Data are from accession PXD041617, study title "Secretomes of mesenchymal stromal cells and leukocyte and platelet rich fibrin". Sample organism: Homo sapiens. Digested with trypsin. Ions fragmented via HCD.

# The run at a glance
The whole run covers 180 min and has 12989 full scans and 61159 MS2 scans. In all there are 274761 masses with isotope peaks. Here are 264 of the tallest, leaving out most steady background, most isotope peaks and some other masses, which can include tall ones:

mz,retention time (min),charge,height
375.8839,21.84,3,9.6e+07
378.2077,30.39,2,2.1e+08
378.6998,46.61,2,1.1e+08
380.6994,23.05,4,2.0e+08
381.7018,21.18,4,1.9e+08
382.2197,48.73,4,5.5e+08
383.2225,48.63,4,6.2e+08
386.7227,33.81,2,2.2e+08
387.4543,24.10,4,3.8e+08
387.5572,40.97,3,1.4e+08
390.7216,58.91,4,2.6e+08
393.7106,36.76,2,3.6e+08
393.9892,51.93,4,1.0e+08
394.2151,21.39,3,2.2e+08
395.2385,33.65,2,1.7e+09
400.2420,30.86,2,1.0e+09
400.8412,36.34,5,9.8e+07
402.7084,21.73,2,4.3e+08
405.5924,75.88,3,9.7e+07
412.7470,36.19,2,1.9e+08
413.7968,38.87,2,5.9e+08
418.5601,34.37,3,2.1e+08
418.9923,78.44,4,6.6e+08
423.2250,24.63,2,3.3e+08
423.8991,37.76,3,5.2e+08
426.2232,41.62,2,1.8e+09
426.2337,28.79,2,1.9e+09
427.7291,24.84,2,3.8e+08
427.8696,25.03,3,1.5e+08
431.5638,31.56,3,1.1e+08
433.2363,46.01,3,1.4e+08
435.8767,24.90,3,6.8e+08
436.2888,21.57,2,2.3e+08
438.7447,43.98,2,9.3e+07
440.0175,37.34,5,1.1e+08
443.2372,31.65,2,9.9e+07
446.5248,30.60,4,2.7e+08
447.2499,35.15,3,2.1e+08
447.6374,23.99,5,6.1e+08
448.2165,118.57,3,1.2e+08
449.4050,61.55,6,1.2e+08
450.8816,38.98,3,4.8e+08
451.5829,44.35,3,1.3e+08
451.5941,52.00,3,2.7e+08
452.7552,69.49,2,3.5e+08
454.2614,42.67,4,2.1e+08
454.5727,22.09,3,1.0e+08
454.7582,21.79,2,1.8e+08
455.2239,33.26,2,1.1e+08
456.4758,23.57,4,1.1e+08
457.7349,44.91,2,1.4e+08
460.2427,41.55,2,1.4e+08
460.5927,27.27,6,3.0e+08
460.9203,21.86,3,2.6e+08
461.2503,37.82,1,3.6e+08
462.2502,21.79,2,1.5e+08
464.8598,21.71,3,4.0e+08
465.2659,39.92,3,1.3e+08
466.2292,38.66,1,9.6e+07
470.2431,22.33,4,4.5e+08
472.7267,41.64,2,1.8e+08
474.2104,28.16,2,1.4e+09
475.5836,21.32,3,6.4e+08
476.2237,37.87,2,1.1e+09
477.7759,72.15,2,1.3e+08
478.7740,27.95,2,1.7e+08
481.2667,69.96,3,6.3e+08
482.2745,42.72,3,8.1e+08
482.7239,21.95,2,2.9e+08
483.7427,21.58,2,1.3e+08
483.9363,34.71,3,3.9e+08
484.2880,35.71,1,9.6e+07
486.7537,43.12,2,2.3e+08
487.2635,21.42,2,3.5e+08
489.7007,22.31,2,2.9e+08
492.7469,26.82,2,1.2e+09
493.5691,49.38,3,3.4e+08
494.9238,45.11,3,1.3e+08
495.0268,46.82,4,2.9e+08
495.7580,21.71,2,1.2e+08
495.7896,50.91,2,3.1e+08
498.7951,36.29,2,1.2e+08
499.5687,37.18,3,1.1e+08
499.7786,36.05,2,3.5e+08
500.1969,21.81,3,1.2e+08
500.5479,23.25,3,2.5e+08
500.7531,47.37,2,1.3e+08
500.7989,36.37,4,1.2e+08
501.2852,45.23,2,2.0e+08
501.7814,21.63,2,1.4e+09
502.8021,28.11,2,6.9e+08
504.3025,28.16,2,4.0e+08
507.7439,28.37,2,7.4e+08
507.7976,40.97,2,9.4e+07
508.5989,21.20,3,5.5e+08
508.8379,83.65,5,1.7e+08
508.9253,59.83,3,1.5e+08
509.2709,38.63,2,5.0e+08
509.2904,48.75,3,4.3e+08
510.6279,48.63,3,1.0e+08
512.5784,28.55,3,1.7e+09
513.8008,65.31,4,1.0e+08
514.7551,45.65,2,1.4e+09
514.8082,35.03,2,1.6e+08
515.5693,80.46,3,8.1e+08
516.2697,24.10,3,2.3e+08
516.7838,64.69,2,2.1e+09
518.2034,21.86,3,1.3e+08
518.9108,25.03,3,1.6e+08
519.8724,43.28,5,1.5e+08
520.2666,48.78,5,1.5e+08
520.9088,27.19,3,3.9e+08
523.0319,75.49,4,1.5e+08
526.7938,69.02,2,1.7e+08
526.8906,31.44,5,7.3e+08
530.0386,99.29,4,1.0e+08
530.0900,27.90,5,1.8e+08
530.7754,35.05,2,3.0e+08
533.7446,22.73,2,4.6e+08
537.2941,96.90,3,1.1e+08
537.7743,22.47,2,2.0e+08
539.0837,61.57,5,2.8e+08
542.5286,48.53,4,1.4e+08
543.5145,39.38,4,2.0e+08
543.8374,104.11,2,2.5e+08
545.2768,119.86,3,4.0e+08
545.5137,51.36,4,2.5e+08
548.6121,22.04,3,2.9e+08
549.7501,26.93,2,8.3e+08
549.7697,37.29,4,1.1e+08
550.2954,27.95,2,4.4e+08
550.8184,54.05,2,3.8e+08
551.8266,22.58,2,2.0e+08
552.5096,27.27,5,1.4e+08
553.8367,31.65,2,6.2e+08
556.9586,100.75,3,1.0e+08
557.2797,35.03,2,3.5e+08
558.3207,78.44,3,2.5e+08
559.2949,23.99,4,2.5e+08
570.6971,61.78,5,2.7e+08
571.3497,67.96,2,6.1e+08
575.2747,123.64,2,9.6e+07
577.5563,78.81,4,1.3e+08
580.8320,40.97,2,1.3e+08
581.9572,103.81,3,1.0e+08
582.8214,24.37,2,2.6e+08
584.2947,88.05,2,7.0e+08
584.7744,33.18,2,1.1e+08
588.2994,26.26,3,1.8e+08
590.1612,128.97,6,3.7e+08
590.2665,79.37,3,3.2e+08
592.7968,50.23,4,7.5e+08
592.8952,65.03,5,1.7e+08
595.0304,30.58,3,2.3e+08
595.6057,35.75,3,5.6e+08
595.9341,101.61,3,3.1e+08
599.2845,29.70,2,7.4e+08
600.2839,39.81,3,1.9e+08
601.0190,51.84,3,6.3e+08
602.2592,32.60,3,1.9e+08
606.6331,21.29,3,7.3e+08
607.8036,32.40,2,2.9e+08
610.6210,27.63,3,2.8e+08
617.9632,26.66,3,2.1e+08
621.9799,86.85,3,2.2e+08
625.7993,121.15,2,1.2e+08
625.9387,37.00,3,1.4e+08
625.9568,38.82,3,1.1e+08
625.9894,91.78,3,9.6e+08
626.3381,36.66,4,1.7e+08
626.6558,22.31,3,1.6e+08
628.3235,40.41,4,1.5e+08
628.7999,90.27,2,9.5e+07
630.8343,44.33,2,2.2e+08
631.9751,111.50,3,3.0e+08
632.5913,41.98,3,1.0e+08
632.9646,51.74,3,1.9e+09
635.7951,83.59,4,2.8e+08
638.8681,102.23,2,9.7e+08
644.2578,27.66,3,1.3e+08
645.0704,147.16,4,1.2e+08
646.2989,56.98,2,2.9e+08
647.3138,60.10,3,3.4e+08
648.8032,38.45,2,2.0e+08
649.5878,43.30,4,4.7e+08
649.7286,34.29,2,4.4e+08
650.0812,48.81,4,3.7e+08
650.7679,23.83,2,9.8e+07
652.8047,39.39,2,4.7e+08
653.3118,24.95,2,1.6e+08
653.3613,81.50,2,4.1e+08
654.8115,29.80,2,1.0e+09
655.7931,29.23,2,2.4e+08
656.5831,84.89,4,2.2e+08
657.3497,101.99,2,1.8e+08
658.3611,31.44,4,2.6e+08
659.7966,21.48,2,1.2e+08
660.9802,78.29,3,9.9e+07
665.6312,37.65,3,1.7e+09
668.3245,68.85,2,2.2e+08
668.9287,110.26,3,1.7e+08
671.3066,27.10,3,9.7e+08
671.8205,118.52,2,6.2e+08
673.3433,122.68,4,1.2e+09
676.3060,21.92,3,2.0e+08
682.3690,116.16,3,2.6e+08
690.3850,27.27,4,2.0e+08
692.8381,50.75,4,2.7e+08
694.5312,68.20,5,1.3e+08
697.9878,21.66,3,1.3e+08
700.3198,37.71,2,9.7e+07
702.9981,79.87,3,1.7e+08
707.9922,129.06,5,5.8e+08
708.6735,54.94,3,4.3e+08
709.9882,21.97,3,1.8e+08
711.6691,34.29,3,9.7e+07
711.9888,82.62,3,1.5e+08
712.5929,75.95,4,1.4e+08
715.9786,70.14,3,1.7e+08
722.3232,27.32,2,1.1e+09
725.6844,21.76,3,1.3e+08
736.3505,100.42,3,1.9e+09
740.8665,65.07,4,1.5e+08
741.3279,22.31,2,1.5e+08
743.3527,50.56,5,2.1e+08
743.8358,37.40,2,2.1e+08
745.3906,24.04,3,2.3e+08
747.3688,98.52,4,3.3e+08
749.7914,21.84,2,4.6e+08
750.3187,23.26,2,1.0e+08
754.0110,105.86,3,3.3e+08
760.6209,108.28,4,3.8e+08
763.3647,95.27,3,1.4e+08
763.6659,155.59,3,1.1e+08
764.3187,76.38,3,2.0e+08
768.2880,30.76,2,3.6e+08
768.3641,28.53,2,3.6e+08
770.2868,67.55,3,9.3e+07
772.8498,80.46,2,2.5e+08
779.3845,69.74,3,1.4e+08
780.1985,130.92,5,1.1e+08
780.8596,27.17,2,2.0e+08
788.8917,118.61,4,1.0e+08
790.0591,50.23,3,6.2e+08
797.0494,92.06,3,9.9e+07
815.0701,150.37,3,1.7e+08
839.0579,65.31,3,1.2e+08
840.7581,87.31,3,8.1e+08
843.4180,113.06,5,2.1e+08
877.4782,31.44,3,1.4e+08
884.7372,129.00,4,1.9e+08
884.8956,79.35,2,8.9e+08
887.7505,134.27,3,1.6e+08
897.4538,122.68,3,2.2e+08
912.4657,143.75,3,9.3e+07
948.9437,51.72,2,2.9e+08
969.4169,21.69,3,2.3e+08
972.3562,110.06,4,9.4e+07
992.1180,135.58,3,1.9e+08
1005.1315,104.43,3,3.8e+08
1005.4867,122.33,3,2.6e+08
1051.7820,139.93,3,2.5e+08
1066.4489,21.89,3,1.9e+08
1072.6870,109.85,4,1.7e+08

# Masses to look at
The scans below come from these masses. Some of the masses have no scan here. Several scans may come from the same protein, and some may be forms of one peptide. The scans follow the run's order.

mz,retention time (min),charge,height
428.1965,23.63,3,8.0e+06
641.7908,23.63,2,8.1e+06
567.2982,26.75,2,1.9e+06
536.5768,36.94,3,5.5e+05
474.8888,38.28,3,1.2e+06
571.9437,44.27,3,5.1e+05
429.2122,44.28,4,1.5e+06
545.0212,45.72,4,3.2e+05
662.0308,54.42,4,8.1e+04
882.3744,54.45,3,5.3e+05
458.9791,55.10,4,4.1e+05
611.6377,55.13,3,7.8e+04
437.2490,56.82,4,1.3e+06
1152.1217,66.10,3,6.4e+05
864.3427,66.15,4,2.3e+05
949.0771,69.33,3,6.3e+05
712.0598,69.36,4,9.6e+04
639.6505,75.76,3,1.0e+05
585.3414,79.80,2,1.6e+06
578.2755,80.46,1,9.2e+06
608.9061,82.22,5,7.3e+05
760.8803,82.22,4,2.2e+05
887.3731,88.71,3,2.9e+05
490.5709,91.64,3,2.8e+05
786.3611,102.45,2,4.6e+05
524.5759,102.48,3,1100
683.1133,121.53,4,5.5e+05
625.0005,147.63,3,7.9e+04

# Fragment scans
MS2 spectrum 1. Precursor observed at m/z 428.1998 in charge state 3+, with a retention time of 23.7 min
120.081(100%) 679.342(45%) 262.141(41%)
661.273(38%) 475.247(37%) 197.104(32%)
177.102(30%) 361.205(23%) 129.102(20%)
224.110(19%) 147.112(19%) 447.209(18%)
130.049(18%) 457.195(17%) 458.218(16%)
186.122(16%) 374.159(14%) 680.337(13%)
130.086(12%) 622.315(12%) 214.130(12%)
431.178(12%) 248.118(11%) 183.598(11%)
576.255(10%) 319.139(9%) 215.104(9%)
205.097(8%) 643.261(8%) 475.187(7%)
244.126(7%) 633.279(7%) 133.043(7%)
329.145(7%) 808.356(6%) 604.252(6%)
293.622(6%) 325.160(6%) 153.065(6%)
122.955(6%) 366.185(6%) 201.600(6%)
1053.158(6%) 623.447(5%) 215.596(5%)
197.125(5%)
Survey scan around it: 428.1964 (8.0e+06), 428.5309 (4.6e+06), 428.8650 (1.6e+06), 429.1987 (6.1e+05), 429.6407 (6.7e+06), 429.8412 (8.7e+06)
Ion assignments: 120.08 is imm F; 129.10 is y(1)-H2O; 130.09 is y(1)-NH3; 133.04 is imm C(cam); 147.11 is y(1); 177.10 is internal GF-CO; 197.10 is b(2)-NH3; 205.10 is internal GF; 214.13 is b(2); 215.10 is internal VD; 244.13 is y(2)-H2O; 262.14 is y(2); 293.62 is b(5)-H2O(2+); 319.14 is internal GFN; 329.15 is internal NVD; 361.21 is y(3); 374.16 is b(3); 457.20 is b(4)-H2O; 458.22 is y(4)-NH3; 475.25 is y(4); 576.26 is a(5); 604.25 is b(5); 622.32 is y(5); 633.28 is a(6); 643.26 is b(6)-H2O; 661.27 is b(6); 679.34 is y(6); 808.36 is b(7)
Interpretation: GRC(+57.02)TEGFNVDK
Reliability: 0.99

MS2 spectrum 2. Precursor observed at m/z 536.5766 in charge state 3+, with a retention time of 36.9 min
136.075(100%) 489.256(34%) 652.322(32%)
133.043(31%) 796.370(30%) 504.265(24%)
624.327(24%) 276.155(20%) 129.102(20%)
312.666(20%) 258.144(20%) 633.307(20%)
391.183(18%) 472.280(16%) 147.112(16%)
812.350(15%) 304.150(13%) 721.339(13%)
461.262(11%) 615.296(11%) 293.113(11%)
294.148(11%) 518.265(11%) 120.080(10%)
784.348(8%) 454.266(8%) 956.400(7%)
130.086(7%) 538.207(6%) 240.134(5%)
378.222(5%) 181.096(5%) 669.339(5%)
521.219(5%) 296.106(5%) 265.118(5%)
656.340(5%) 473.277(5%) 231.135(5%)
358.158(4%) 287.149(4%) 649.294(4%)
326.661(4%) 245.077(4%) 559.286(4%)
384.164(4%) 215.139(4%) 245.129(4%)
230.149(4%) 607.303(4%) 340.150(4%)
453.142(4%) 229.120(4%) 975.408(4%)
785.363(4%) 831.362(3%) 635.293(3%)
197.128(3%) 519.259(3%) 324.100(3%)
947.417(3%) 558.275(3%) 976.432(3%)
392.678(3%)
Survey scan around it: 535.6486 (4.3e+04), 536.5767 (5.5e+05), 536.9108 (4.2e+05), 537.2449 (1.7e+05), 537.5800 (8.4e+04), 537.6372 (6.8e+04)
Ion assignments: 120.08 is imm F; 129.10 is y(1)-H2O; 130.09 is y(1)-NH3; 133.04 is imm C(cam); 136.08 is imm Y; 147.11 is y(1); 229.12 is internal LD; 245.08 is internal DE; 245.13 is b(4)(2+); 258.14 is y(2)-H2O; 265.12 is internal YE-CO; 276.16 is y(2); 287.15 is b(2)-NH3; 293.11 is internal YE; 296.11 is internal YC(+57.02)-CO; 324.10 is internal YC(+57.02); 326.66 is b(5)(2+); 340.15 is internal ELD-H2O; 358.16 is internal ELD; 391.18 is y(3); 453.14 is internal C(+57.02)YE; 461.26 is a(4); 489.26 is b(4); 504.27 is y(4); 521.22 is internal YELD; 615.30 is y(5)-H2O; 624.33 is a(5); 633.31 is y(5); 635.29 is b(5)-NH3; 652.32 is b(5); 784.35 is a(6); 796.37 is y(6); 812.35 is b(6); 947.42 is a(7); 956.40 is y(7); 975.41 is b(7)
Interpretation: FRGQYC(+57.02)YELDEK
Reliability: 0.99

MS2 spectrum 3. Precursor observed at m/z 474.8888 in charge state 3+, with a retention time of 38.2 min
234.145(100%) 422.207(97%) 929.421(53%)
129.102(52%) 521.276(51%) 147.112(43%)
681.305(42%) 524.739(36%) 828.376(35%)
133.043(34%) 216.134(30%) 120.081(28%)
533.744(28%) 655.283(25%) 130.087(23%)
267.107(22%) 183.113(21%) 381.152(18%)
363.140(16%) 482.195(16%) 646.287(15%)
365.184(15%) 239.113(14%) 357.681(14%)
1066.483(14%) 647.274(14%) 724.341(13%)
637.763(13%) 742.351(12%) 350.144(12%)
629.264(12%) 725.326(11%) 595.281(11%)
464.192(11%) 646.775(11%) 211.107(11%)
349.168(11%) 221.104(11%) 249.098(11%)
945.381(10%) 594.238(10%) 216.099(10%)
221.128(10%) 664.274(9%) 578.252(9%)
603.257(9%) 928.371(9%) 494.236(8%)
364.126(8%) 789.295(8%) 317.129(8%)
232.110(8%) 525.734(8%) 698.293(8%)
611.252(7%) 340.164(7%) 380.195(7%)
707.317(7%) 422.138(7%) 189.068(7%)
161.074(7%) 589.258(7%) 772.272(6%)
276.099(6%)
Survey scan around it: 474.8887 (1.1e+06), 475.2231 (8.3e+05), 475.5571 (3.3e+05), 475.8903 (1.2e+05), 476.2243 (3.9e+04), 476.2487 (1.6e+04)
Ion assignments: 120.08 is imm F; 129.10 is y(1)-H2O; 130.09 is y(1)-NH3; 133.04 is imm C(cam); 147.11 is y(1); 161.07 is internal GM-CO; 189.07 is internal GM; 211.11 is b(2)-NH3; 216.13 is y(2)-H2O; 221.10 is internal HT-H2O; 234.15 is y(2); 239.11 is internal HT; 249.10 is internal EH-H2O; 267.11 is internal EH; 276.10 is internal GMS; 317.13 is internal C(+57.02)VG; 363.14 is internal NEH-H2O; 365.18 is y(3); 381.15 is internal NEH; 422.21 is y(4); 494.24 is b(4); 521.28 is y(5); 524.74 is y(9)-H2O(2+); 533.74 is y(9)(2+); 578.25 is b(5)-NH3; 589.26 is y(10)-H2O(2+); 595.28 is b(5); 646.29 is y(11)-H2O(2+); 646.78 is y(11)-NH3(2+); 647.27 is y(11)-NH3(2+) iso1; 655.28 is y(11)(2+); 664.27 is y(6)-NH3; 681.31 is y(6); 724.34 is b(6)-H2O; 725.33 is b(6)-NH3; 742.35 is b(6); 828.38 is y(7); 929.42 is y(8); 1066.48 is y(9)
Interpretation: LNEHTFC(+57.02)VGMSK
Reliability: 0.99

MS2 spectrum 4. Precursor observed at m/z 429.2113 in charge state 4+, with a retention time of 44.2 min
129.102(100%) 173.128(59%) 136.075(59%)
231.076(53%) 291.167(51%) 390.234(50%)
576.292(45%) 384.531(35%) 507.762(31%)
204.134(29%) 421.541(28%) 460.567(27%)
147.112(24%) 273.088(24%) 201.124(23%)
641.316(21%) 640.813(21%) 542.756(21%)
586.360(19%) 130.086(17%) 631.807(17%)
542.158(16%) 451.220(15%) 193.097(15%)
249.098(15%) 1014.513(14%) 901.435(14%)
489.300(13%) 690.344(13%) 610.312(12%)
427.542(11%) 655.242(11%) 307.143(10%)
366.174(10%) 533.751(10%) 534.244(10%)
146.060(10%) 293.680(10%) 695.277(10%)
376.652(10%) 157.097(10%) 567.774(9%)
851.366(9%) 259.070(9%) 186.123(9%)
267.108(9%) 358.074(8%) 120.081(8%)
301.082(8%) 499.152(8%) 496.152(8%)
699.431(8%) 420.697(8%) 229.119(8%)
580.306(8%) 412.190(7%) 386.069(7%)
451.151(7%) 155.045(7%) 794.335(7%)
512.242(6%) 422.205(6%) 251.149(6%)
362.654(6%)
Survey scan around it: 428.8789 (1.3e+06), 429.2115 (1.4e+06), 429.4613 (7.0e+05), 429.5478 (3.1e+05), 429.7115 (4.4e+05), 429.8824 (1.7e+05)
Ion assignments: 120.08 is imm F; 129.10 is y(1)-H2O; 130.09 is y(1)-NH3; 136.08 is imm Y; 147.11 is y(1); 155.05 is b(2)-NH3; 307.14 is y(2); 366.17 is internal VEH; 384.53 is y(8)(3+); 427.54 is y(9)(3+); 451.22 is y(6)(2+); 460.57 is y(10)(3+); 507.76 is y(7)(2+); 567.77 is y(8)-NH3(2+); 576.29 is y(8)(2+); 640.81 is y(9)(2+); 641.32 is y(9)(2+) iso1; 690.34 is y(10)(2+); 901.44 is y(6); 1014.51 is y(7)
Interpretation: NGYVEHLFRYQC(+57.02)K
Reliability: 0.99

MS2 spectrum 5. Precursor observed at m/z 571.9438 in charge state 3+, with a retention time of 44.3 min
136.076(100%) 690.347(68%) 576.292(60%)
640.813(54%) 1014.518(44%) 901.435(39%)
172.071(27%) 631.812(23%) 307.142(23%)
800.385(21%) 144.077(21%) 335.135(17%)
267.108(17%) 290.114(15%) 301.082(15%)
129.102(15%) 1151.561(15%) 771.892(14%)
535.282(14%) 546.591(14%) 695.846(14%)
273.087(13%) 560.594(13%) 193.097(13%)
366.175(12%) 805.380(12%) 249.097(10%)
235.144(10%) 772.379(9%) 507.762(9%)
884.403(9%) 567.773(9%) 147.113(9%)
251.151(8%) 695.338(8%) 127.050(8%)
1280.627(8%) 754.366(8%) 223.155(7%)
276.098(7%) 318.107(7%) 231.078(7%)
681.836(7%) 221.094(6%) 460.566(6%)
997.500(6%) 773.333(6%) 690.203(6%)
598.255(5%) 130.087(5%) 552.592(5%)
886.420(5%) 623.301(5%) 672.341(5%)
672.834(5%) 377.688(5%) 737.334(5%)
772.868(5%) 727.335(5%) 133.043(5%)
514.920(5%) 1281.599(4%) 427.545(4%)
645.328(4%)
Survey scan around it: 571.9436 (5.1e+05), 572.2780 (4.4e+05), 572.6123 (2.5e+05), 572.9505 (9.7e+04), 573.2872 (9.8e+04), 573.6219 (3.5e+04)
The same neutral mass as scan 4, in a different charge state and at about the same time. The peaks in common include scan 4's y(2), y(6), y(7), y(7)(2+), y(8)(2+), y(9)(2+), y(10)(2+) and y(10)(3+).
Ion assignments: 129.10 is y(1)-H2O; 130.09 is y(1)-NH3; 133.04 is imm C(cam); 136.08 is imm Y; 144.08 is a(2); 147.11 is y(1); 172.07 is b(2); 193.10 is internal GY-CO; 221.09 is internal GY; 223.16 is internal HL-CO; 249.10 is internal EH-H2O; 251.15 is internal HL; 267.11 is internal EH; 290.11 is y(2)-NH3; 307.14 is y(2); 318.11 is b(3)-NH3; 335.14 is b(3); 366.18 is internal VEH; 377.69 is y(5)(2+); 460.57 is y(10)(3+); 507.76 is y(7)(2+); 514.92 is y(11)(3+); 567.77 is y(8)-NH3(2+); 576.29 is y(8)(2+); 640.81 is y(9)(2+); 681.84 is y(10)-NH3(2+); 690.35 is y(10)(2+); 695.34 is b(11)-H2O(2+); 737.33 is y(5)-NH3; 754.37 is y(5); 800.39 is y(12)(2+); 884.40 is y(6)-NH3; 901.44 is y(6); 997.50 is y(7)-NH3; 1014.52 is y(7); 1280.63 is y(9)
Interpretation: NGYVEHLFRYQC(+57.02)K
Reliability: 0.99

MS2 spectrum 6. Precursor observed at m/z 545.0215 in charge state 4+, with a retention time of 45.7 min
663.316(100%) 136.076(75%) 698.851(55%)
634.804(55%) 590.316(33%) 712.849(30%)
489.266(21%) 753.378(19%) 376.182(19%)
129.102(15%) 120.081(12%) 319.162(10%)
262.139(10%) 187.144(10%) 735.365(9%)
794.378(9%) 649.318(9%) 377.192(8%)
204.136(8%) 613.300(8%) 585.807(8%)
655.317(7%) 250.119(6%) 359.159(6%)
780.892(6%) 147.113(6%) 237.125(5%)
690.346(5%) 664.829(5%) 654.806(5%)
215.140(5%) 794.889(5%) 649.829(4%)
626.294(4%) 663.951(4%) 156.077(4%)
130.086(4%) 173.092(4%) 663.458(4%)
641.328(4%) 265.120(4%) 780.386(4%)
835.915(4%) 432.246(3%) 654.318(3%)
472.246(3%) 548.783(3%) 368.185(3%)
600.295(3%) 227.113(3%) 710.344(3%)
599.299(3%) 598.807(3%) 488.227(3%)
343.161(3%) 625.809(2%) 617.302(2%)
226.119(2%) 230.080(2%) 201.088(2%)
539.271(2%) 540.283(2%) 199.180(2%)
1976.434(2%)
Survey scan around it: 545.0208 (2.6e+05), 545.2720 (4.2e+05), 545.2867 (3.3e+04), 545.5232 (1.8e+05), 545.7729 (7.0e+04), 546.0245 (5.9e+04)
Ion assignments: 129.10 is y(1)-H2O; 130.09 is y(1)-NH3; 136.08 is imm Y; 147.11 is y(1); 187.14 is internal TL-CO; 215.14 is internal TL; 237.13 is internal YT-CO; 250.12 is a(2); 262.14 is y(2); 265.12 is internal YT; 343.16 is internal LND; 359.16 is y(3)-NH3; 368.19 is y(6)-H2O(2+); 376.18 is y(3); 377.19 is y(6)(2+); 472.25 is y(4)-NH3; 489.27 is y(4); 548.78 is b(8)(2+); 590.32 is y(5); 626.29 is b(10)-NH3(2+); 634.80 is b(10)(2+); 654.81 is b(11)-NH3(2+); 663.32 is b(11)(2+); 712.85 is b(12)(2+); 735.37 is y(6)-H2O; 753.38 is y(6); 794.38 is b(13)(2+)
Interpretation: NYYRLRTEGDGVYTLNDK
Reliability: 0.99

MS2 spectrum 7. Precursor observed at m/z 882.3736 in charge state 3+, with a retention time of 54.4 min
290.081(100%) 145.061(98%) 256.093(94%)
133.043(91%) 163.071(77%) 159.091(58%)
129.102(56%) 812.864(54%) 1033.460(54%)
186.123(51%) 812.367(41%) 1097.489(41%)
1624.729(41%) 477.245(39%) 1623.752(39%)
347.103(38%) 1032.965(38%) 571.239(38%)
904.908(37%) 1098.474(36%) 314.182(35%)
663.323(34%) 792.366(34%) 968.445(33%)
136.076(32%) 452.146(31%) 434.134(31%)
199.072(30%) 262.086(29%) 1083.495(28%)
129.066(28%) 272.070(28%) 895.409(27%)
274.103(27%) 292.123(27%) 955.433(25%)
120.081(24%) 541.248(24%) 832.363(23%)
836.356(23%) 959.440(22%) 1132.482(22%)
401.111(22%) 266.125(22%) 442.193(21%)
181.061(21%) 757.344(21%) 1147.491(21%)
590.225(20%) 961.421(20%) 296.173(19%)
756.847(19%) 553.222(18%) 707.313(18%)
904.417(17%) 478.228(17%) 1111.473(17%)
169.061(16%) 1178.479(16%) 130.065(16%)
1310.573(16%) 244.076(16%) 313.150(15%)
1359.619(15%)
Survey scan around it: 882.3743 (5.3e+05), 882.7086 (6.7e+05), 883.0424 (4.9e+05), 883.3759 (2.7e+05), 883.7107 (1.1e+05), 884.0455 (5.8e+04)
Ion assignments: 120.08 is imm F; 133.04 is imm C(cam); 136.08 is imm Y; 145.06 is y(2)-H2O; 159.09 is imm W; 163.07 is y(2); 186.12 is b(2); 262.09 is internal EC(+57.02)-CO; 266.13 is internal QH; 272.07 is internal EC(+57.02)-H2O; 274.10 is y(3)-H2O; 290.08 is internal EC(+57.02); 296.17 is b(3)-H2O; 313.15 is internal QPS; 314.18 is b(3); 347.10 is internal C(+57.02)EG; 434.13 is y(4)-H2O; 442.19 is internal PSQE; 452.15 is y(4); 477.25 is b(4); 478.23 is b(7)(2+); 571.24 is internal PSQEE; 663.32 is b(5); 792.37 is b(6); 812.37 is b(12)(2+); 812.86 is b(12)(2+) iso1; 895.41 is b(14)-H2O(2+); 904.42 is b(14)(2+); 955.43 is b(7); 959.44 is b(15)-H2O(2+); 968.45 is b(15)(2+); 1032.97 is b(16)(2+); 1033.46 is b(16)(2+) iso1; 1083.50 is b(8); 1097.49 is b(17)(2+); 1623.75 is b(12)
Interpretation: GKQYWEYQFQHQPSQEEC(+57.02)EGS
Reliability: 0.99

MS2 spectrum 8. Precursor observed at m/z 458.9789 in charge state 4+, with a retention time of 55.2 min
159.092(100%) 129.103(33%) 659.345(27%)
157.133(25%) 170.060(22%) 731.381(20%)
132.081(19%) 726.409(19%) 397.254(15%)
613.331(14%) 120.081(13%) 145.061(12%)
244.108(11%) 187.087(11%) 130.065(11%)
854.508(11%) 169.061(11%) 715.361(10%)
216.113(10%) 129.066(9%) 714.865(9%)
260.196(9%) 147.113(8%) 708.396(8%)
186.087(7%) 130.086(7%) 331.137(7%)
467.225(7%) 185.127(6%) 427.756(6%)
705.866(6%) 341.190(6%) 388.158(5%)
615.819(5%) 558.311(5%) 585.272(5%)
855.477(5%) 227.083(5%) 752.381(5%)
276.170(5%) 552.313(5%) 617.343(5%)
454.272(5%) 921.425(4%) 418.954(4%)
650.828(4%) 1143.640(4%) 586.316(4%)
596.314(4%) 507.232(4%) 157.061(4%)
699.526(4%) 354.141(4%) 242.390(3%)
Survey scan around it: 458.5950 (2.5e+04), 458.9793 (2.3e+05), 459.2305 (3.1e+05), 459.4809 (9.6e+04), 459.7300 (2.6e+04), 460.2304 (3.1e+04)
Ion assignments: 120.08 is imm F; 129.10 is y(1)-H2O; 130.09 is y(1)-NH3; 145.06 is b(2); 147.11 is y(1); 159.09 is imm W; 186.09 is internal GQ; 216.11 is internal GW-CO; 244.11 is internal GW; 260.20 is y(2); 276.17 is internal FK; 331.14 is b(3); 354.14 is internal TDH; 388.16 is b(4); 397.25 is y(3); 427.76 is y(7)(2+); 467.23 is internal LTDH; 558.31 is y(9)(2+); 613.33 is y(5); 615.82 is y(10)(2+); 650.83 is y(11)-NH3(2+); 659.35 is y(11)(2+); 708.40 is y(6)-H2O; 714.87 is y(12)-NH3(2+); 715.36 is y(12)-NH3(2+) iso1; 726.41 is y(6); 854.51 is y(7)
Interpretation: SGWGQSDNFKLTDHLK
Reliability: 0.99

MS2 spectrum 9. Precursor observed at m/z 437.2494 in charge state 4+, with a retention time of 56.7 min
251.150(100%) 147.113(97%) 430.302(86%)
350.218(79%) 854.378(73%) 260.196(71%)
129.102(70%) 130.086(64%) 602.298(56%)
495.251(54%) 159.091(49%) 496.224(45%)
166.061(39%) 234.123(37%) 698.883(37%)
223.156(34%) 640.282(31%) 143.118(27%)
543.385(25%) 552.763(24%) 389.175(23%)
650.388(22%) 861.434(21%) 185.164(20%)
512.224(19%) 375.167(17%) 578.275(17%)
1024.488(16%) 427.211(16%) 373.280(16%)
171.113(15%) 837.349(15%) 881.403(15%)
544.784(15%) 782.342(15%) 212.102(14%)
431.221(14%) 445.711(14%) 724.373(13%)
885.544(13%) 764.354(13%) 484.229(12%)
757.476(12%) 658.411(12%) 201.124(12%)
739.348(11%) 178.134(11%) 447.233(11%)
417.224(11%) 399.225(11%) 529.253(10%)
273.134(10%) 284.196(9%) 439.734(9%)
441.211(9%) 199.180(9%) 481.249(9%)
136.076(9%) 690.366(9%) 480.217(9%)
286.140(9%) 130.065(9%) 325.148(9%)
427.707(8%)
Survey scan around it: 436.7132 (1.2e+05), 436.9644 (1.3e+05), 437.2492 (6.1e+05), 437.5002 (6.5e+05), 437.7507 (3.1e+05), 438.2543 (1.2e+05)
Ion assignments: 129.10 is y(1)-H2O; 130.09 is y(1)-NH3; 136.08 is imm Y; 143.12 is internal IG-CO; 147.11 is y(1); 171.11 is internal IG; 185.16 is a(2); 212.10 is internal PN; 223.16 is internal LH-CO; 251.15 is internal LH; 260.20 is y(2); 284.20 is internal IGL; 286.14 is internal DIG; 350.22 is b(3); 373.28 is y(3); 375.17 is internal PNY; 399.23 is internal DIGL; 430.30 is y(4); 431.22 is b(7)(2+); 480.22 is internal HQVD; 495.25 is b(8)(2+); 512.22 is internal HPNY; 543.39 is y(5); 544.78 is b(9)(2+); 602.30 is b(10)(2+); 640.28 is internal PNYHQ; 658.41 is y(6); 690.37 is y(12)-NH3(2+); 698.88 is y(12)(2+); 724.37 is b(6); 739.35 is internal PNYHQV; 757.48 is y(7); 861.43 is b(7); 885.54 is y(8)
Interpretation: VLHPNYHQVDIGLIK
Reliability: 0.99

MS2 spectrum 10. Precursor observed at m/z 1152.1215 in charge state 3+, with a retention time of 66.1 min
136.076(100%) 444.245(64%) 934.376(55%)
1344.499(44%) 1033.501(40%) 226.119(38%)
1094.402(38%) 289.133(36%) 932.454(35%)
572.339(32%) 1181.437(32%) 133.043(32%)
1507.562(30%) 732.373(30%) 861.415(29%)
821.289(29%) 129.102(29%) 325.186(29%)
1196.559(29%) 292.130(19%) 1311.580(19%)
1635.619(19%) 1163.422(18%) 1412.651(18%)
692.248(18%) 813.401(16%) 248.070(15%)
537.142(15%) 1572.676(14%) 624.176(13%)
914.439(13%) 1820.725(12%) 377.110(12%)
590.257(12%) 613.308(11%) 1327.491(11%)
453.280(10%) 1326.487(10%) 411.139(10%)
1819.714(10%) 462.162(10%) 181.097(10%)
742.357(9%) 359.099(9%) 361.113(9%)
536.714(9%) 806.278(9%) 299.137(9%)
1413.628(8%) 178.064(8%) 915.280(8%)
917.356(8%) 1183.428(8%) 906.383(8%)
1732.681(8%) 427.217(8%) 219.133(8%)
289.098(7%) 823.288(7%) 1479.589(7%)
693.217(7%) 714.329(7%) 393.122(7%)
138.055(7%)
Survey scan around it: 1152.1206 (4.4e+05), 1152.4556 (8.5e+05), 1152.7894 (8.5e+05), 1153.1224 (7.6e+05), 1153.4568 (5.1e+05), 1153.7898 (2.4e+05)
Ion assignments: 133.04 is imm C(cam); 136.08 is imm Y; 219.13 is y(2); 226.12 is internal PQ; 248.07 is internal C(+57.02)S; 289.10 is internal C(+57.02)Q; 289.13 is b(2); 292.13 is internal YQ; 325.19 is internal PQV; 359.10 is internal C(+57.02)TD-H2O; 377.11 is internal C(+57.02)TD; 427.22 is y(4)-NH3; 444.25 is y(4); 453.28 is internal KPQV; 462.16 is internal TAEC(+57.02); 537.14 is internal C(+57.02)C(+57.02)TD; 572.34 is y(5); 692.25 is b(5); 732.37 is y(6); 821.29 is b(6); 861.42 is y(7); 906.38 is a(7); 914.44 is y(8)-H2O; 917.36 is b(7)-NH3; 932.45 is y(8); 934.38 is b(7); 1033.50 is y(9); 1094.40 is b(8); 1163.42 is b(9)-H2O; 1181.44 is b(9); 1196.56 is y(10); 1311.58 is y(11); 1326.49 is b(10)-H2O; 1327.49 is b(10)-H2O iso1; 1344.50 is b(10); 1507.56 is b(11); 1572.68 is y(13); 1635.62 is b(12); 1732.68 is y(14); 1819.71 is y(15); 1820.73 is y(15) iso1
Interpretation: KC(+57.02)QC(+57.02)DELC(+57.02)SYYQSC(+57.02)C(+57.02)TDYTAEC(+57.02)KPQVT
Reliability: 0.99

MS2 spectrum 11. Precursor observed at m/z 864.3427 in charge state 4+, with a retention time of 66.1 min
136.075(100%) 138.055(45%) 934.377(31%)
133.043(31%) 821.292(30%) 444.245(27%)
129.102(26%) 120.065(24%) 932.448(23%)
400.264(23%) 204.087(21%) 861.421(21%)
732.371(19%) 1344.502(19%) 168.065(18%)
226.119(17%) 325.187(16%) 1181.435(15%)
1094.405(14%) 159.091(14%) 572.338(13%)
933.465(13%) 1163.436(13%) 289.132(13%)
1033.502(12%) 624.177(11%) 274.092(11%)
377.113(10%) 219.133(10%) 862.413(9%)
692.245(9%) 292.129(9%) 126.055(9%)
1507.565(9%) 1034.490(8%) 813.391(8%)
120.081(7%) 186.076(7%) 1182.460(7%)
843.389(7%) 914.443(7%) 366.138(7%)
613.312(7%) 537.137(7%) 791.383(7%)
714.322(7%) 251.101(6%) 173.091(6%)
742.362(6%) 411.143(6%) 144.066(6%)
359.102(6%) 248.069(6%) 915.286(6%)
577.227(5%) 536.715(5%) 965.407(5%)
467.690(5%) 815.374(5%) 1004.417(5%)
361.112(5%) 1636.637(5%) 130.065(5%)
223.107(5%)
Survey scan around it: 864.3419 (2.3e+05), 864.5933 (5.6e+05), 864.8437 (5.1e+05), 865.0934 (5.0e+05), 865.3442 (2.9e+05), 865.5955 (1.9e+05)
The same neutral mass as scan 10, in a different charge state and at about the same time. The peaks in common include scan 10's b(11), y(2), y(4), y(5), y(6), y(7), y(8) and y(9).
Ion assignments: 120.07 is y(1); 133.04 is imm C(cam); 136.08 is imm Y; 173.09 is internal TA; 219.13 is y(2); 223.11 is internal SY-CO; 226.12 is internal PQ; 248.07 is internal C(+57.02)S; 251.10 is internal SY; 289.13 is b(2); 292.13 is internal YQ; 325.19 is internal PQV; 359.10 is internal C(+57.02)TD-H2O; 377.11 is internal C(+57.02)TD; 411.14 is b(6)(2+); 444.25 is y(4); 467.69 is b(7)(2+); 572.34 is y(5); 577.23 is b(4); 692.25 is b(5); 732.37 is y(6); 821.29 is b(6); 861.42 is y(7); 914.44 is y(8)-H2O; 932.45 is y(8); 934.38 is b(7); 1033.50 is y(9); 1094.41 is b(8); 1163.44 is b(9)-H2O; 1181.44 is b(9); 1344.50 is b(10); 1507.57 is b(11)
Interpretation: KC(+57.02)QC(+57.02)DELC(+57.02)SYYQSC(+57.02)C(+57.02)TDYTAEC(+57.02)KPQVT
Reliability: 0.99

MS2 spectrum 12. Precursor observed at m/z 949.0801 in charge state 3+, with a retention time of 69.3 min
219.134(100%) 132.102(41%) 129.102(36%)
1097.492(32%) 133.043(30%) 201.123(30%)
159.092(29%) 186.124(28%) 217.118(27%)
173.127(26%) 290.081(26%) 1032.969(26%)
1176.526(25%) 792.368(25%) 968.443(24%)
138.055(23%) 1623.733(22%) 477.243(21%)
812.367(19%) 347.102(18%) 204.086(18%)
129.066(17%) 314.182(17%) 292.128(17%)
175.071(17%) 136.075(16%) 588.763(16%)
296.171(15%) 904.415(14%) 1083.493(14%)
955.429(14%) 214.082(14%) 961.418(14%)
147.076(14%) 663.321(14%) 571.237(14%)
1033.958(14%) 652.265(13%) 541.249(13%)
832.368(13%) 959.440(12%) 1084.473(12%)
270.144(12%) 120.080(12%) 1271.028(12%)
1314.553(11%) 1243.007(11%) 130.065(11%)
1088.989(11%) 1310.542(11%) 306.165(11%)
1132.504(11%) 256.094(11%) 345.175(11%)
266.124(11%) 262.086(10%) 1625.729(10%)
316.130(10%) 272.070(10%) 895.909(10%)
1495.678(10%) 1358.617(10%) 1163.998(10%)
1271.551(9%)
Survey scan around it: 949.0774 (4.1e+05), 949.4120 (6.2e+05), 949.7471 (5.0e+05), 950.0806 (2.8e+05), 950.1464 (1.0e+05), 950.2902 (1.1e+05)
Against scan 7, the neutral mass is about 200.12 Da heavier. The peaks in common include that scan's b(7), b(8), b(12), b(12)(2+), b(14)(2+), b(15)(2+), b(16)(2+) and b(17)(2+). Shifted by that mass: scan 7's y(4) to 652.27 (y(6) here).
Ion assignments: 120.08 is imm F; 132.10 is y(1); 133.04 is imm C(cam); 136.08 is imm Y; 147.08 is internal SS-CO; 159.09 is imm W; 175.07 is internal SS; 186.12 is b(2); 201.12 is y(2)-H2O; 219.13 is y(2); 262.09 is internal EC(+57.02)-CO; 266.12 is internal QH; 272.07 is internal EC(+57.02)-H2O; 290.08 is internal EC(+57.02); 292.13 is internal QY; 296.17 is b(3)-H2O; 306.17 is y(3); 314.18 is b(3); 316.13 is internal WE; 345.18 is y(4)-H2O; 347.10 is internal C(+57.02)EG; 477.24 is b(4); 541.25 is internal QFQH; 571.24 is internal PSQEE; 652.27 is y(6); 663.32 is b(5); 792.37 is b(6); 812.37 is b(12)(2+); 895.91 is b(14)-NH3(2+); 904.42 is b(14)(2+); 955.43 is b(7); 959.44 is b(15)-H2O(2+); 968.44 is b(15)(2+); 1032.97 is b(16)(2+); 1083.49 is b(8); 1097.49 is b(17)(2+); 1358.62 is b(10); 1495.68 is b(11); 1623.73 is b(12)
Interpretation: GKQYWEYQFQHQPSQEEC(+57.02)EGSSL
Reliability: 0.99

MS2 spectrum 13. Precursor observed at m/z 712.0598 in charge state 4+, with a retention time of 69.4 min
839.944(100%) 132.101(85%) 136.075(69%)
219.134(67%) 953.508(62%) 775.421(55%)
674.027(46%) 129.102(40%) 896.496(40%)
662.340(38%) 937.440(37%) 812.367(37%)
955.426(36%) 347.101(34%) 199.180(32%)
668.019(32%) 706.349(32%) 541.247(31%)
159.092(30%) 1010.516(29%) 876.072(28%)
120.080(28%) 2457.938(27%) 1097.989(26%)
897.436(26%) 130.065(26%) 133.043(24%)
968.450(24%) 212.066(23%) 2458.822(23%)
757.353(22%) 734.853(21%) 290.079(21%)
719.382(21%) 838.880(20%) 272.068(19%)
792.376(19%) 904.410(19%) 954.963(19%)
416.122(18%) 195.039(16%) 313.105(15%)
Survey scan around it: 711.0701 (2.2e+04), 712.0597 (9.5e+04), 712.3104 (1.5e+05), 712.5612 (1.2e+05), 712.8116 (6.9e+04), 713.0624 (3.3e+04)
The same neutral mass as scan 12, at another charge and at about the same time. Shared peaks include that scan's b(7), b(12)(2+), b(14)(2+), b(15)(2+), y(1) and y(2).
Ion assignments: 120.08 is imm F; 132.10 is y(1); 133.04 is imm C(cam); 136.08 is imm Y; 159.09 is imm W; 219.13 is y(2); 347.10 is internal C(+57.02)EG; 541.25 is internal QFQH; 812.37 is b(12)(2+); 904.41 is b(14)(2+); 955.43 is b(7); 968.45 is b(15)(2+)
Interpretation: GKQYWEYQFQHQPSQEEC(+57.02)EGSSL
Reliability: 0.90

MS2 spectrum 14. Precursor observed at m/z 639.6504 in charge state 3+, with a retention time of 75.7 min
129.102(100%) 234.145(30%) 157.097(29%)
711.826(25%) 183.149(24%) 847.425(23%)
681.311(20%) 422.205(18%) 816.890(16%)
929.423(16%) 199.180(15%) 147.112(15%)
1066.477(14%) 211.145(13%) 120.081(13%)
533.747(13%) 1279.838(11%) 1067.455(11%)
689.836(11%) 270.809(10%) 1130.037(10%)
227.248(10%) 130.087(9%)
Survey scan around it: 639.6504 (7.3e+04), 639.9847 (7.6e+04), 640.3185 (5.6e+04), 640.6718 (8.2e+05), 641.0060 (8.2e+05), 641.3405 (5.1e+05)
Against scan 3, this peptide measures about 494.28 Da heavier. The peaks in common include scan 3's y(1), y(2), y(4), y(6), y(8), y(9) and y(9)(2+).
Ion assignments: 120.08 is imm F; 129.10 is a(2); 130.09 is y(1)-NH3; 147.11 is y(1); 157.10 is b(2); 183.15 is internal PI-CO; 211.15 is internal PI; 234.15 is y(2); 422.21 is y(4); 533.75 is y(9)(2+); 681.31 is y(6); 689.84 is b(12)-H2O(2+); 711.83 is y(12)(2+); 816.89 is y(14)(2+); 929.42 is y(8); 1066.48 is y(9)
Interpretation: GVQPILNEHTFC(+57.02)VGMSK
Reliability: 0.99

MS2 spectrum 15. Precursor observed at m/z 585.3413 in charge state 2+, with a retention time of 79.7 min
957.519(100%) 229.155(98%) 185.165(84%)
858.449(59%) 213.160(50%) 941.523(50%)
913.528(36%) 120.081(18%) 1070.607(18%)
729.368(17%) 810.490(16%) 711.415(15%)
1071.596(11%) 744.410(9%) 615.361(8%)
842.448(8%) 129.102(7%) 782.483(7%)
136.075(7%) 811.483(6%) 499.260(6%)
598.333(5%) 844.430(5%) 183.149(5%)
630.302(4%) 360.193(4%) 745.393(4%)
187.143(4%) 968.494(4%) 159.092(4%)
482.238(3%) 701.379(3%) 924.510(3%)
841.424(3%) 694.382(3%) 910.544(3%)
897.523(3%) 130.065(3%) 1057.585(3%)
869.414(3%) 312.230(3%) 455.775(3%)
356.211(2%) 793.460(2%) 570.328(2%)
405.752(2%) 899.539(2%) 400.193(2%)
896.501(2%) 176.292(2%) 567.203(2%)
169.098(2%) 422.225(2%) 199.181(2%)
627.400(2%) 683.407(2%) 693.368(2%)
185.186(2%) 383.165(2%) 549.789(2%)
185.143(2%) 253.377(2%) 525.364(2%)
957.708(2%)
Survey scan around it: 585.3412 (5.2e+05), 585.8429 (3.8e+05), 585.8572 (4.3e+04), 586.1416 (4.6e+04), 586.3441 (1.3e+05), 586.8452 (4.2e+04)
Ion assignments: 185.17 is a(2); 213.16 is b(2); 229.16 is y(2); 312.23 is b(3); 356.21 is b(6)(2+); 360.19 is y(3); 400.19 is internal NER; 405.75 is b(7)(2+); 499.26 is internal VNER; 598.33 is y(5)-NH3; 615.36 is y(5); 694.38 is b(6)-NH3; 711.42 is b(6); 744.41 is y(6); 782.48 is a(7); 793.46 is b(7)-NH3; 810.49 is b(7); 841.42 is y(7)-NH3; 858.45 is y(7); 913.53 is a(8); 924.51 is b(8)-NH3; 941.52 is b(8); 957.52 is y(8); 1070.61 is y(9)
Interpretation: VLVNERVMPI
Reliability: 0.99

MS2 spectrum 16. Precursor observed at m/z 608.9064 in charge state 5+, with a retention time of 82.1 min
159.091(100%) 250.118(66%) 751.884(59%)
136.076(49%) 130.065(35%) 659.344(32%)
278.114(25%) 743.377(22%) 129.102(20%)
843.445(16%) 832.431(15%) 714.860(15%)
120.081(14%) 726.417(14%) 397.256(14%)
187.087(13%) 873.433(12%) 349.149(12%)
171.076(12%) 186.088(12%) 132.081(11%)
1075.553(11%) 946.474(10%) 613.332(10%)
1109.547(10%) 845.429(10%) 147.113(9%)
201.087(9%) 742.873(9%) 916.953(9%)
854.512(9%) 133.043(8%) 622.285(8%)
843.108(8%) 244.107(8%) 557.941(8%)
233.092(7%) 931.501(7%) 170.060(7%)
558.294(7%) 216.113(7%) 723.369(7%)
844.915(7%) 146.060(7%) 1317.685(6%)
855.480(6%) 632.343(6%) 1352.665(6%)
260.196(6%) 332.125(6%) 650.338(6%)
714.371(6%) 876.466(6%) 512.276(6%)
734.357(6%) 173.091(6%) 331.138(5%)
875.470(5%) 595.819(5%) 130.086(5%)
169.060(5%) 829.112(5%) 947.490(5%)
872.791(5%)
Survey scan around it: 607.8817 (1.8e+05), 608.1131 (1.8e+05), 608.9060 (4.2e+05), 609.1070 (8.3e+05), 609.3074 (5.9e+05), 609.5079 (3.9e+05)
Relative to scan 8, the neutral mass is about 1207.61 Da heavier. The peaks in common include scan 8's y(1), y(2), y(3), y(5), y(6), y(7) and y(11)(2+). Moved by the same mass: that scan's b(2) to 1352.67 (b(13) here).
Ion assignments: 120.08 is imm F; 129.10 is y(1)-H2O; 130.09 is y(1)-NH3; 136.08 is imm Y; 147.11 is y(1); 159.09 is imm W; 173.09 is internal AE-CO; 186.09 is internal GQ; 201.09 is internal AE; 216.11 is internal GW-CO; 244.11 is internal GW; 250.12 is a(2); 260.20 is y(2); 278.11 is b(2); 331.14 is b(3)-H2O; 332.13 is b(3)-NH3; 349.15 is b(3); 397.26 is y(3); 512.28 is y(4); 613.33 is y(5); 650.34 is y(11)-H2O(2+); 659.34 is y(11)(2+); 714.37 is y(12)-H2O(2+); 714.86 is y(12)-NH3(2+); 723.37 is y(12)(2+); 726.42 is y(6); 742.87 is y(13)-H2O(2+); 743.38 is y(13)-NH3(2+); 751.88 is y(13)(2+); 844.92 is y(14)(2+); 854.51 is y(7); 873.43 is y(15)(2+); 916.95 is y(16)(2+); 946.47 is b(9); 1109.55 is b(10); 1317.69 is y(11); 1352.67 is b(13)
Interpretation: NYAEVGRVGYVSGWGQSDNFKLTDHLK
Reliability: 0.99

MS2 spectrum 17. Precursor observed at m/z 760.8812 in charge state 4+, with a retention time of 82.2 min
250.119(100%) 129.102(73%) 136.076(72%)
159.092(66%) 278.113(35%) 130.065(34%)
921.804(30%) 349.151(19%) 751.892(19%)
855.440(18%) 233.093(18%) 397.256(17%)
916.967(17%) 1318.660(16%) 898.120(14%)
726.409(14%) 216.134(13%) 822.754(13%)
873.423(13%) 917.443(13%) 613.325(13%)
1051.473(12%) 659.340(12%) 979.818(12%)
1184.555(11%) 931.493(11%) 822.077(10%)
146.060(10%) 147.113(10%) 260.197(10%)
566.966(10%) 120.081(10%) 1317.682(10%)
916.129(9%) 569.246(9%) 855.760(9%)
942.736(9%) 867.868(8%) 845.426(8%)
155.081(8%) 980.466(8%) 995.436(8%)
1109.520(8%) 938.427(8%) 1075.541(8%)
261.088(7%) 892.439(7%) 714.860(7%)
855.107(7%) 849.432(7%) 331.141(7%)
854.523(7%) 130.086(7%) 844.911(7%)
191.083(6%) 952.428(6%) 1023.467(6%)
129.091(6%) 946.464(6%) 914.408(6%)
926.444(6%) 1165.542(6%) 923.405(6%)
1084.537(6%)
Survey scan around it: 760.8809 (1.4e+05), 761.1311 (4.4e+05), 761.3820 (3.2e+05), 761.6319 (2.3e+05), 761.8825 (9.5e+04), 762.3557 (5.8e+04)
The same neutral mass as scan 16, in a different charge state and at about the same time. The peaks in common include that scan's y(6), y(7), y(11), y(11)(2+), y(13)(2+), y(14)(2+), y(15)(2+) and y(16)(2+).
Ion assignments: 120.08 is imm F; 129.10 is y(1)-H2O; 130.09 is y(1)-NH3; 136.08 is imm Y; 147.11 is y(1); 159.09 is imm W; 250.12 is a(2); 260.20 is y(2); 261.09 is b(2)-NH3; 278.11 is b(2); 331.14 is b(3)-H2O; 349.15 is b(3); 397.26 is y(3); 613.33 is y(5); 659.34 is y(11)(2+); 714.86 is y(12)-NH3(2+); 726.41 is y(6); 751.89 is y(13)(2+); 822.08 is y(22)(3+); 844.91 is y(14)(2+); 854.52 is y(7); 855.11 is y(23)(3+); 855.44 is y(23)(3+) iso1; 873.42 is y(15)(2+); 898.12 is y(24)(3+); 916.97 is y(16)(2+); 921.80 is y(25)(3+); 946.46 is b(9); 1109.52 is b(10); 1317.68 is y(11)
Interpretation: NYAEVGRVGYVSGWGQSDNFKLTDHLK
Reliability: 0.99

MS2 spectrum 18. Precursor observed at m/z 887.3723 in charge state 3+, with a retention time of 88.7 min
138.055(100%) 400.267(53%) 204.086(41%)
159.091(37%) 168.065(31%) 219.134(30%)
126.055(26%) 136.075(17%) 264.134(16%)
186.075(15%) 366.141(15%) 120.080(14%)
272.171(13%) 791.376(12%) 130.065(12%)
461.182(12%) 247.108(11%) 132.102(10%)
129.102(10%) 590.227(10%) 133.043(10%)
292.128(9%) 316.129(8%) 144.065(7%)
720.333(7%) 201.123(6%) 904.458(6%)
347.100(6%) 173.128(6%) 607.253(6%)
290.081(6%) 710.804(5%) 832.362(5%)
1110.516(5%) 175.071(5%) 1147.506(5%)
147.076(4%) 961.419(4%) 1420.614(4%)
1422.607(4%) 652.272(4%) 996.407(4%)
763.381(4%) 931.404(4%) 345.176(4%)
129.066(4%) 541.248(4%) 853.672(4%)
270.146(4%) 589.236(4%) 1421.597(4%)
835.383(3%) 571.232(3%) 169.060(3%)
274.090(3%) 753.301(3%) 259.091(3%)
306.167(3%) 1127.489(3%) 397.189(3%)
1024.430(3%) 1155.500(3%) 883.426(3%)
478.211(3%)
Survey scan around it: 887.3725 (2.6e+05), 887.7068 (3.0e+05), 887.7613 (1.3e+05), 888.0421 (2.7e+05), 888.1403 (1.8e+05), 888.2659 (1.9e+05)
Against scan 12, this peptide measures about 185.12 Da lighter. Recurring here: scan 12's y(1), y(2), y(3) and y(6). Shifted by that mass: that scan's b(4) to 292.13 (b(2) here), b(6) to 607.25 (b(4) here).
Ion assignments: 120.08 is imm F; 132.10 is y(1); 133.04 is imm C(cam); 136.08 is imm Y; 159.09 is imm W; 201.12 is y(2)-H2O; 219.13 is y(2); 264.13 is a(2); 292.13 is b(2); 306.17 is y(3); 345.18 is y(4)-H2O; 347.10 is internal C(+57.02)EG; 461.18 is b(3)-NH3; 478.21 is b(3); 589.24 is b(4)-H2O; 590.23 is b(4)-NH3; 607.25 is b(4); 652.27 is y(6); 710.80 is b(10)-H2O(2+); 753.30 is b(5)-NH3; 931.40 is b(14)-H2O(2+); 996.41 is b(15)-NH3(2+); 1155.50 is b(8)-H2O; 1420.61 is b(10)-H2O; 1421.60 is b(10)-NH3; 1422.61 is b(10)-NH3 iso1
Interpretation: QYWEYQFQHQPSQEEC(+57.02)EGSSL
Reliability: 0.90

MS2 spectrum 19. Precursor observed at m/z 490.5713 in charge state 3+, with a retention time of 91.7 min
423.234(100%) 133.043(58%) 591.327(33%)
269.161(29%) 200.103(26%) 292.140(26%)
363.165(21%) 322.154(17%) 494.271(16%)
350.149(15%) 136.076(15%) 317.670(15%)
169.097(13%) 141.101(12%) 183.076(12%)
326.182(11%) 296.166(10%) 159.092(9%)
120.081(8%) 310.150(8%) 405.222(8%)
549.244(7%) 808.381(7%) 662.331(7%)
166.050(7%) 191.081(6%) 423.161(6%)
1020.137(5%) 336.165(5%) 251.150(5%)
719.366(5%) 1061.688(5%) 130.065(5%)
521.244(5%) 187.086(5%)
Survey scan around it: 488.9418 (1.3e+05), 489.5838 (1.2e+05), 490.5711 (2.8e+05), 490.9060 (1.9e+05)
Ion assignments: 133.04 is imm C(cam); 136.08 is imm Y; 141.10 is internal PA-CO; 159.09 is imm W; 169.10 is internal PA; 183.08 is b(2)-NH3; 200.10 is b(2); 251.15 is y(2)-H2O; 269.16 is y(2); 292.14 is internal PGH; 296.17 is y(6)(2+); 322.15 is internal YW-CO; 326.18 is y(3); 350.15 is internal YW; 363.17 is b(3); 405.22 is y(4)-H2O; 423.23 is y(4); 494.27 is y(5); 549.24 is b(4); 591.33 is y(6); 662.33 is b(5); 808.38 is y(8)
Interpretation: AQYWLGC(+57.02)PAPGHL
Reliability: 0.99

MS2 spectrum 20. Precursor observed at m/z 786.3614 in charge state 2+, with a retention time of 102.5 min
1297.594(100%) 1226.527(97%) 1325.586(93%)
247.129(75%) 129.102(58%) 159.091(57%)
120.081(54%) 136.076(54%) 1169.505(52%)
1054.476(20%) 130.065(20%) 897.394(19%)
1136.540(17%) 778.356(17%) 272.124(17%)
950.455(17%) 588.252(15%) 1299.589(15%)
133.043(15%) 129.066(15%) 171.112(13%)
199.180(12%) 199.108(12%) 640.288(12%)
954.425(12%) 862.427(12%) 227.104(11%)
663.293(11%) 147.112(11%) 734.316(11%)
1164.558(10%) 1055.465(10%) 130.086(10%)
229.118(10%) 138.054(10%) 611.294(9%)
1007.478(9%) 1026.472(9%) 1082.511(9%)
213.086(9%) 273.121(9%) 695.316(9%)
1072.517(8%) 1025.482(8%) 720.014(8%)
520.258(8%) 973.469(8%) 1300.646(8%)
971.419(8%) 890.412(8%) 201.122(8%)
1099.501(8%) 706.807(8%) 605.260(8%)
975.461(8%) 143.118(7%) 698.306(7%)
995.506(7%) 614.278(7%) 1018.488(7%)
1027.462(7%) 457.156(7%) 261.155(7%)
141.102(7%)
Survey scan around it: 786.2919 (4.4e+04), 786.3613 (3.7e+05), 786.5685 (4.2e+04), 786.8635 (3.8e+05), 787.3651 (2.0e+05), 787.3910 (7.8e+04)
Ion assignments: 120.08 is imm F; 136.08 is imm Y; 159.09 is imm W; 229.12 is y(2)-H2O; 247.13 is y(2); 272.12 is internal DGV; 273.12 is b(3); 605.26 is b(10)-NH3(2+); 663.29 is b(11)(2+); 778.36 is b(6); 950.46 is y(8); 1026.47 is a(8); 1054.48 is b(8); 1136.54 is y(9); 1169.51 is b(9); 1226.53 is b(10); 1297.59 is a(11); 1299.59 is y(10); 1325.59 is b(11)
Interpretation: GSQYWRFEDGVLD
Reliability: 0.99

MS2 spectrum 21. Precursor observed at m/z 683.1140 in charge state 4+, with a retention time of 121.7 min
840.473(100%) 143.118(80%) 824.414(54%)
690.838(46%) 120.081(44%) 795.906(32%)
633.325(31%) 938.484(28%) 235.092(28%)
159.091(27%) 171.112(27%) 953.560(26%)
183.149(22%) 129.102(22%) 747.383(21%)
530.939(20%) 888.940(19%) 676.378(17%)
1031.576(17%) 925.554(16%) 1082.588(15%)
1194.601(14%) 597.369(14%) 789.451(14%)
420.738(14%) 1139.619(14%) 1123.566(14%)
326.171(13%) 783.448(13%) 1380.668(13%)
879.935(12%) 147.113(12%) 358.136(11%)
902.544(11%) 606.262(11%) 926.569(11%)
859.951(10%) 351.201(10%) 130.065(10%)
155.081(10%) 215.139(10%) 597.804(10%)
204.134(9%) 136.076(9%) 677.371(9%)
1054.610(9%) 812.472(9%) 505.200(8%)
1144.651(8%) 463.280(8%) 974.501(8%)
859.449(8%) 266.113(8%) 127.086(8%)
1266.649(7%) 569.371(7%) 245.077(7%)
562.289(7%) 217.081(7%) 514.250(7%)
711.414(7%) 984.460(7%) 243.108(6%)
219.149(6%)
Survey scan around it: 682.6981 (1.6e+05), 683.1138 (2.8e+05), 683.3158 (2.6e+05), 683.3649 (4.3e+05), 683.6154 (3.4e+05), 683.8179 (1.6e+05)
Ion assignments: 120.08 is imm F; 127.09 is internal GP-CO; 129.10 is y(1)-H2O; 143.12 is internal GI-CO; 147.11 is y(1); 155.08 is internal GP; 159.09 is imm W; 171.11 is internal GI; 204.13 is y(2); 326.17 is y(8)(3+); 420.74 is b(7)(2+); 530.94 is y(14)(3+); 562.29 is y(9)(2+); 597.37 is b(5); 597.80 is y(10)(2+); 606.26 is y(5); 633.33 is y(11)(2+); 690.84 is y(12)(2+); 747.38 is y(13)(2+); 783.45 is b(6); 795.91 is y(14)(2+); 812.47 is a(7); 824.41 is y(15)(2+); 840.47 is b(7); 879.94 is y(16)-H2O(2+); 888.94 is y(16)(2+); 925.55 is a(8); 953.56 is b(8); 1054.61 is a(9); 1082.59 is b(9); 1123.57 is y(9); 1139.62 is b(10); 1194.60 is y(10); 1380.67 is y(12)
Interpretation: LIRDVWGIEGPIDAAFTRINC(+57.02)QGK
Reliability: 0.99

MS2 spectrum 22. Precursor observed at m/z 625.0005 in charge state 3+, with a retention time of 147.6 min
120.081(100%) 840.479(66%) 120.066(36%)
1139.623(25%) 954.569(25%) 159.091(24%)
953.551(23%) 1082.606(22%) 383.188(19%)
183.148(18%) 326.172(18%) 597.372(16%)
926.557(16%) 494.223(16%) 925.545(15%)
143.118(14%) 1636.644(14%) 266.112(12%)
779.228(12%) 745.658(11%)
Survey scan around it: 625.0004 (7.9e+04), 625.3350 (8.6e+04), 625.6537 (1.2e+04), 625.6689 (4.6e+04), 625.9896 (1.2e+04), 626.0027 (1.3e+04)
Against scan 21, the neutral mass is about 856.45 Da lighter. The peaks in common include scan 21's b(5), b(7), b(8), b(9) and b(10).
Ion assignments: 120.07 is y(1); 120.08 is imm F; 159.09 is imm W; 326.17 is internal PID; 597.37 is b(5); 840.48 is b(7); 953.55 is b(8); 1082.61 is b(9); 1139.62 is b(10)
Interpretation: LIRDVWGIEGPIDAAFT
Reliability: 0.90

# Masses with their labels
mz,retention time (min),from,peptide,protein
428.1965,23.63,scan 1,GRC(+57.02)TEGFNVDK,VTN
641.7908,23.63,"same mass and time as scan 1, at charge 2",GRC(+57.02)TEGFNVDK,VTN
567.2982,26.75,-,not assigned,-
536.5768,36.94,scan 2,FRGQYC(+57.02)YELDEK,VTN
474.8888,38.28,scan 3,LNEHTFC(+57.02)VGMSK,HPR
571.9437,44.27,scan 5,NGYVEHLFRYQC(+57.02)K,HPR
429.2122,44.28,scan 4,NGYVEHLFRYQC(+57.02)K,HPR
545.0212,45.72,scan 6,NYYRLRTEGDGVYTLNDK,HPR
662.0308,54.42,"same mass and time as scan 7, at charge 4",GKQYWEYQFQHQPSQEEC(+57.02)EGS,VTN
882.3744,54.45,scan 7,GKQYWEYQFQHQPSQEEC(+57.02)EGS,VTN
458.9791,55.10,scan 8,SGWGQSDNFKLTDHLK,HPR
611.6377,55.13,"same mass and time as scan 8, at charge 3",SGWGQSDNFKLTDHLK,HPR
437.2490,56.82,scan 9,VLHPNYHQVDIGLIK,HPR
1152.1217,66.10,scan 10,KC(+57.02)QC(+57.02)DELC(+57.02)SYYQSC(+57.02)C(+57.02)TDYTAEC(+57.02)KPQVT,VTN
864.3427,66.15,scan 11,KC(+57.02)QC(+57.02)DELC(+57.02)SYYQSC(+57.02)C(+57.02)TDYTAEC(+57.02)KPQVT,VTN
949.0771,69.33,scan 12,GKQYWEYQFQHQPSQEEC(+57.02)EGSSL,VTN
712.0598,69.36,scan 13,GKQYWEYQFQHQPSQEEC(+57.02)EGSSL,VTN
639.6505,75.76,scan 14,GVQPILNEHTFC(+57.02)VGMSK,HPR
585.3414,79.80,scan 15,VLVNERVMPI,HPR
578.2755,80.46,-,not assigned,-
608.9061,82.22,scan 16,NYAEVGRVGYVSGWGQSDNFKLTDHLK,HPR
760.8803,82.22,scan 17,NYAEVGRVGYVSGWGQSDNFKLTDHLK,HPR
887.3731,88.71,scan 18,QYWEYQFQHQPSQEEC(+57.02)EGSSL,VTN
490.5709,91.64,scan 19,AQYWLGC(+57.02)PAPGHL,VTN
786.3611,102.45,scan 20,GSQYWRFEDGVLD,VTN
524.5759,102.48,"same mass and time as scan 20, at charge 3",GSQYWRFEDGVLD,VTN
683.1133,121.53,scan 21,LIRDVWGIEGPIDAAFTRINC(+57.02)QGK,VTN
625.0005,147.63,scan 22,LIRDVWGIEGPIDAAFT,VTN

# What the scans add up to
- Scans 1, 2, 7, 10, 11, 12, 13, 18, 19, 20, 21 and 22: 10 peptides of Vitronectin (VTN, P04004). These scans cover residues 26-63, 175-186, 195-218, 224-236, 276-298 and 466-478 of its 478 residues.
- Scans 3, 4, 5, 6, 8, 9, 14, 15, 16 and 17: 8 peptides of Haptoglobin-related protein (HPR, P00739). These scans cover residues 42-72, 179-193, 198-207, 213-239 and 271-287 of its 348 residues.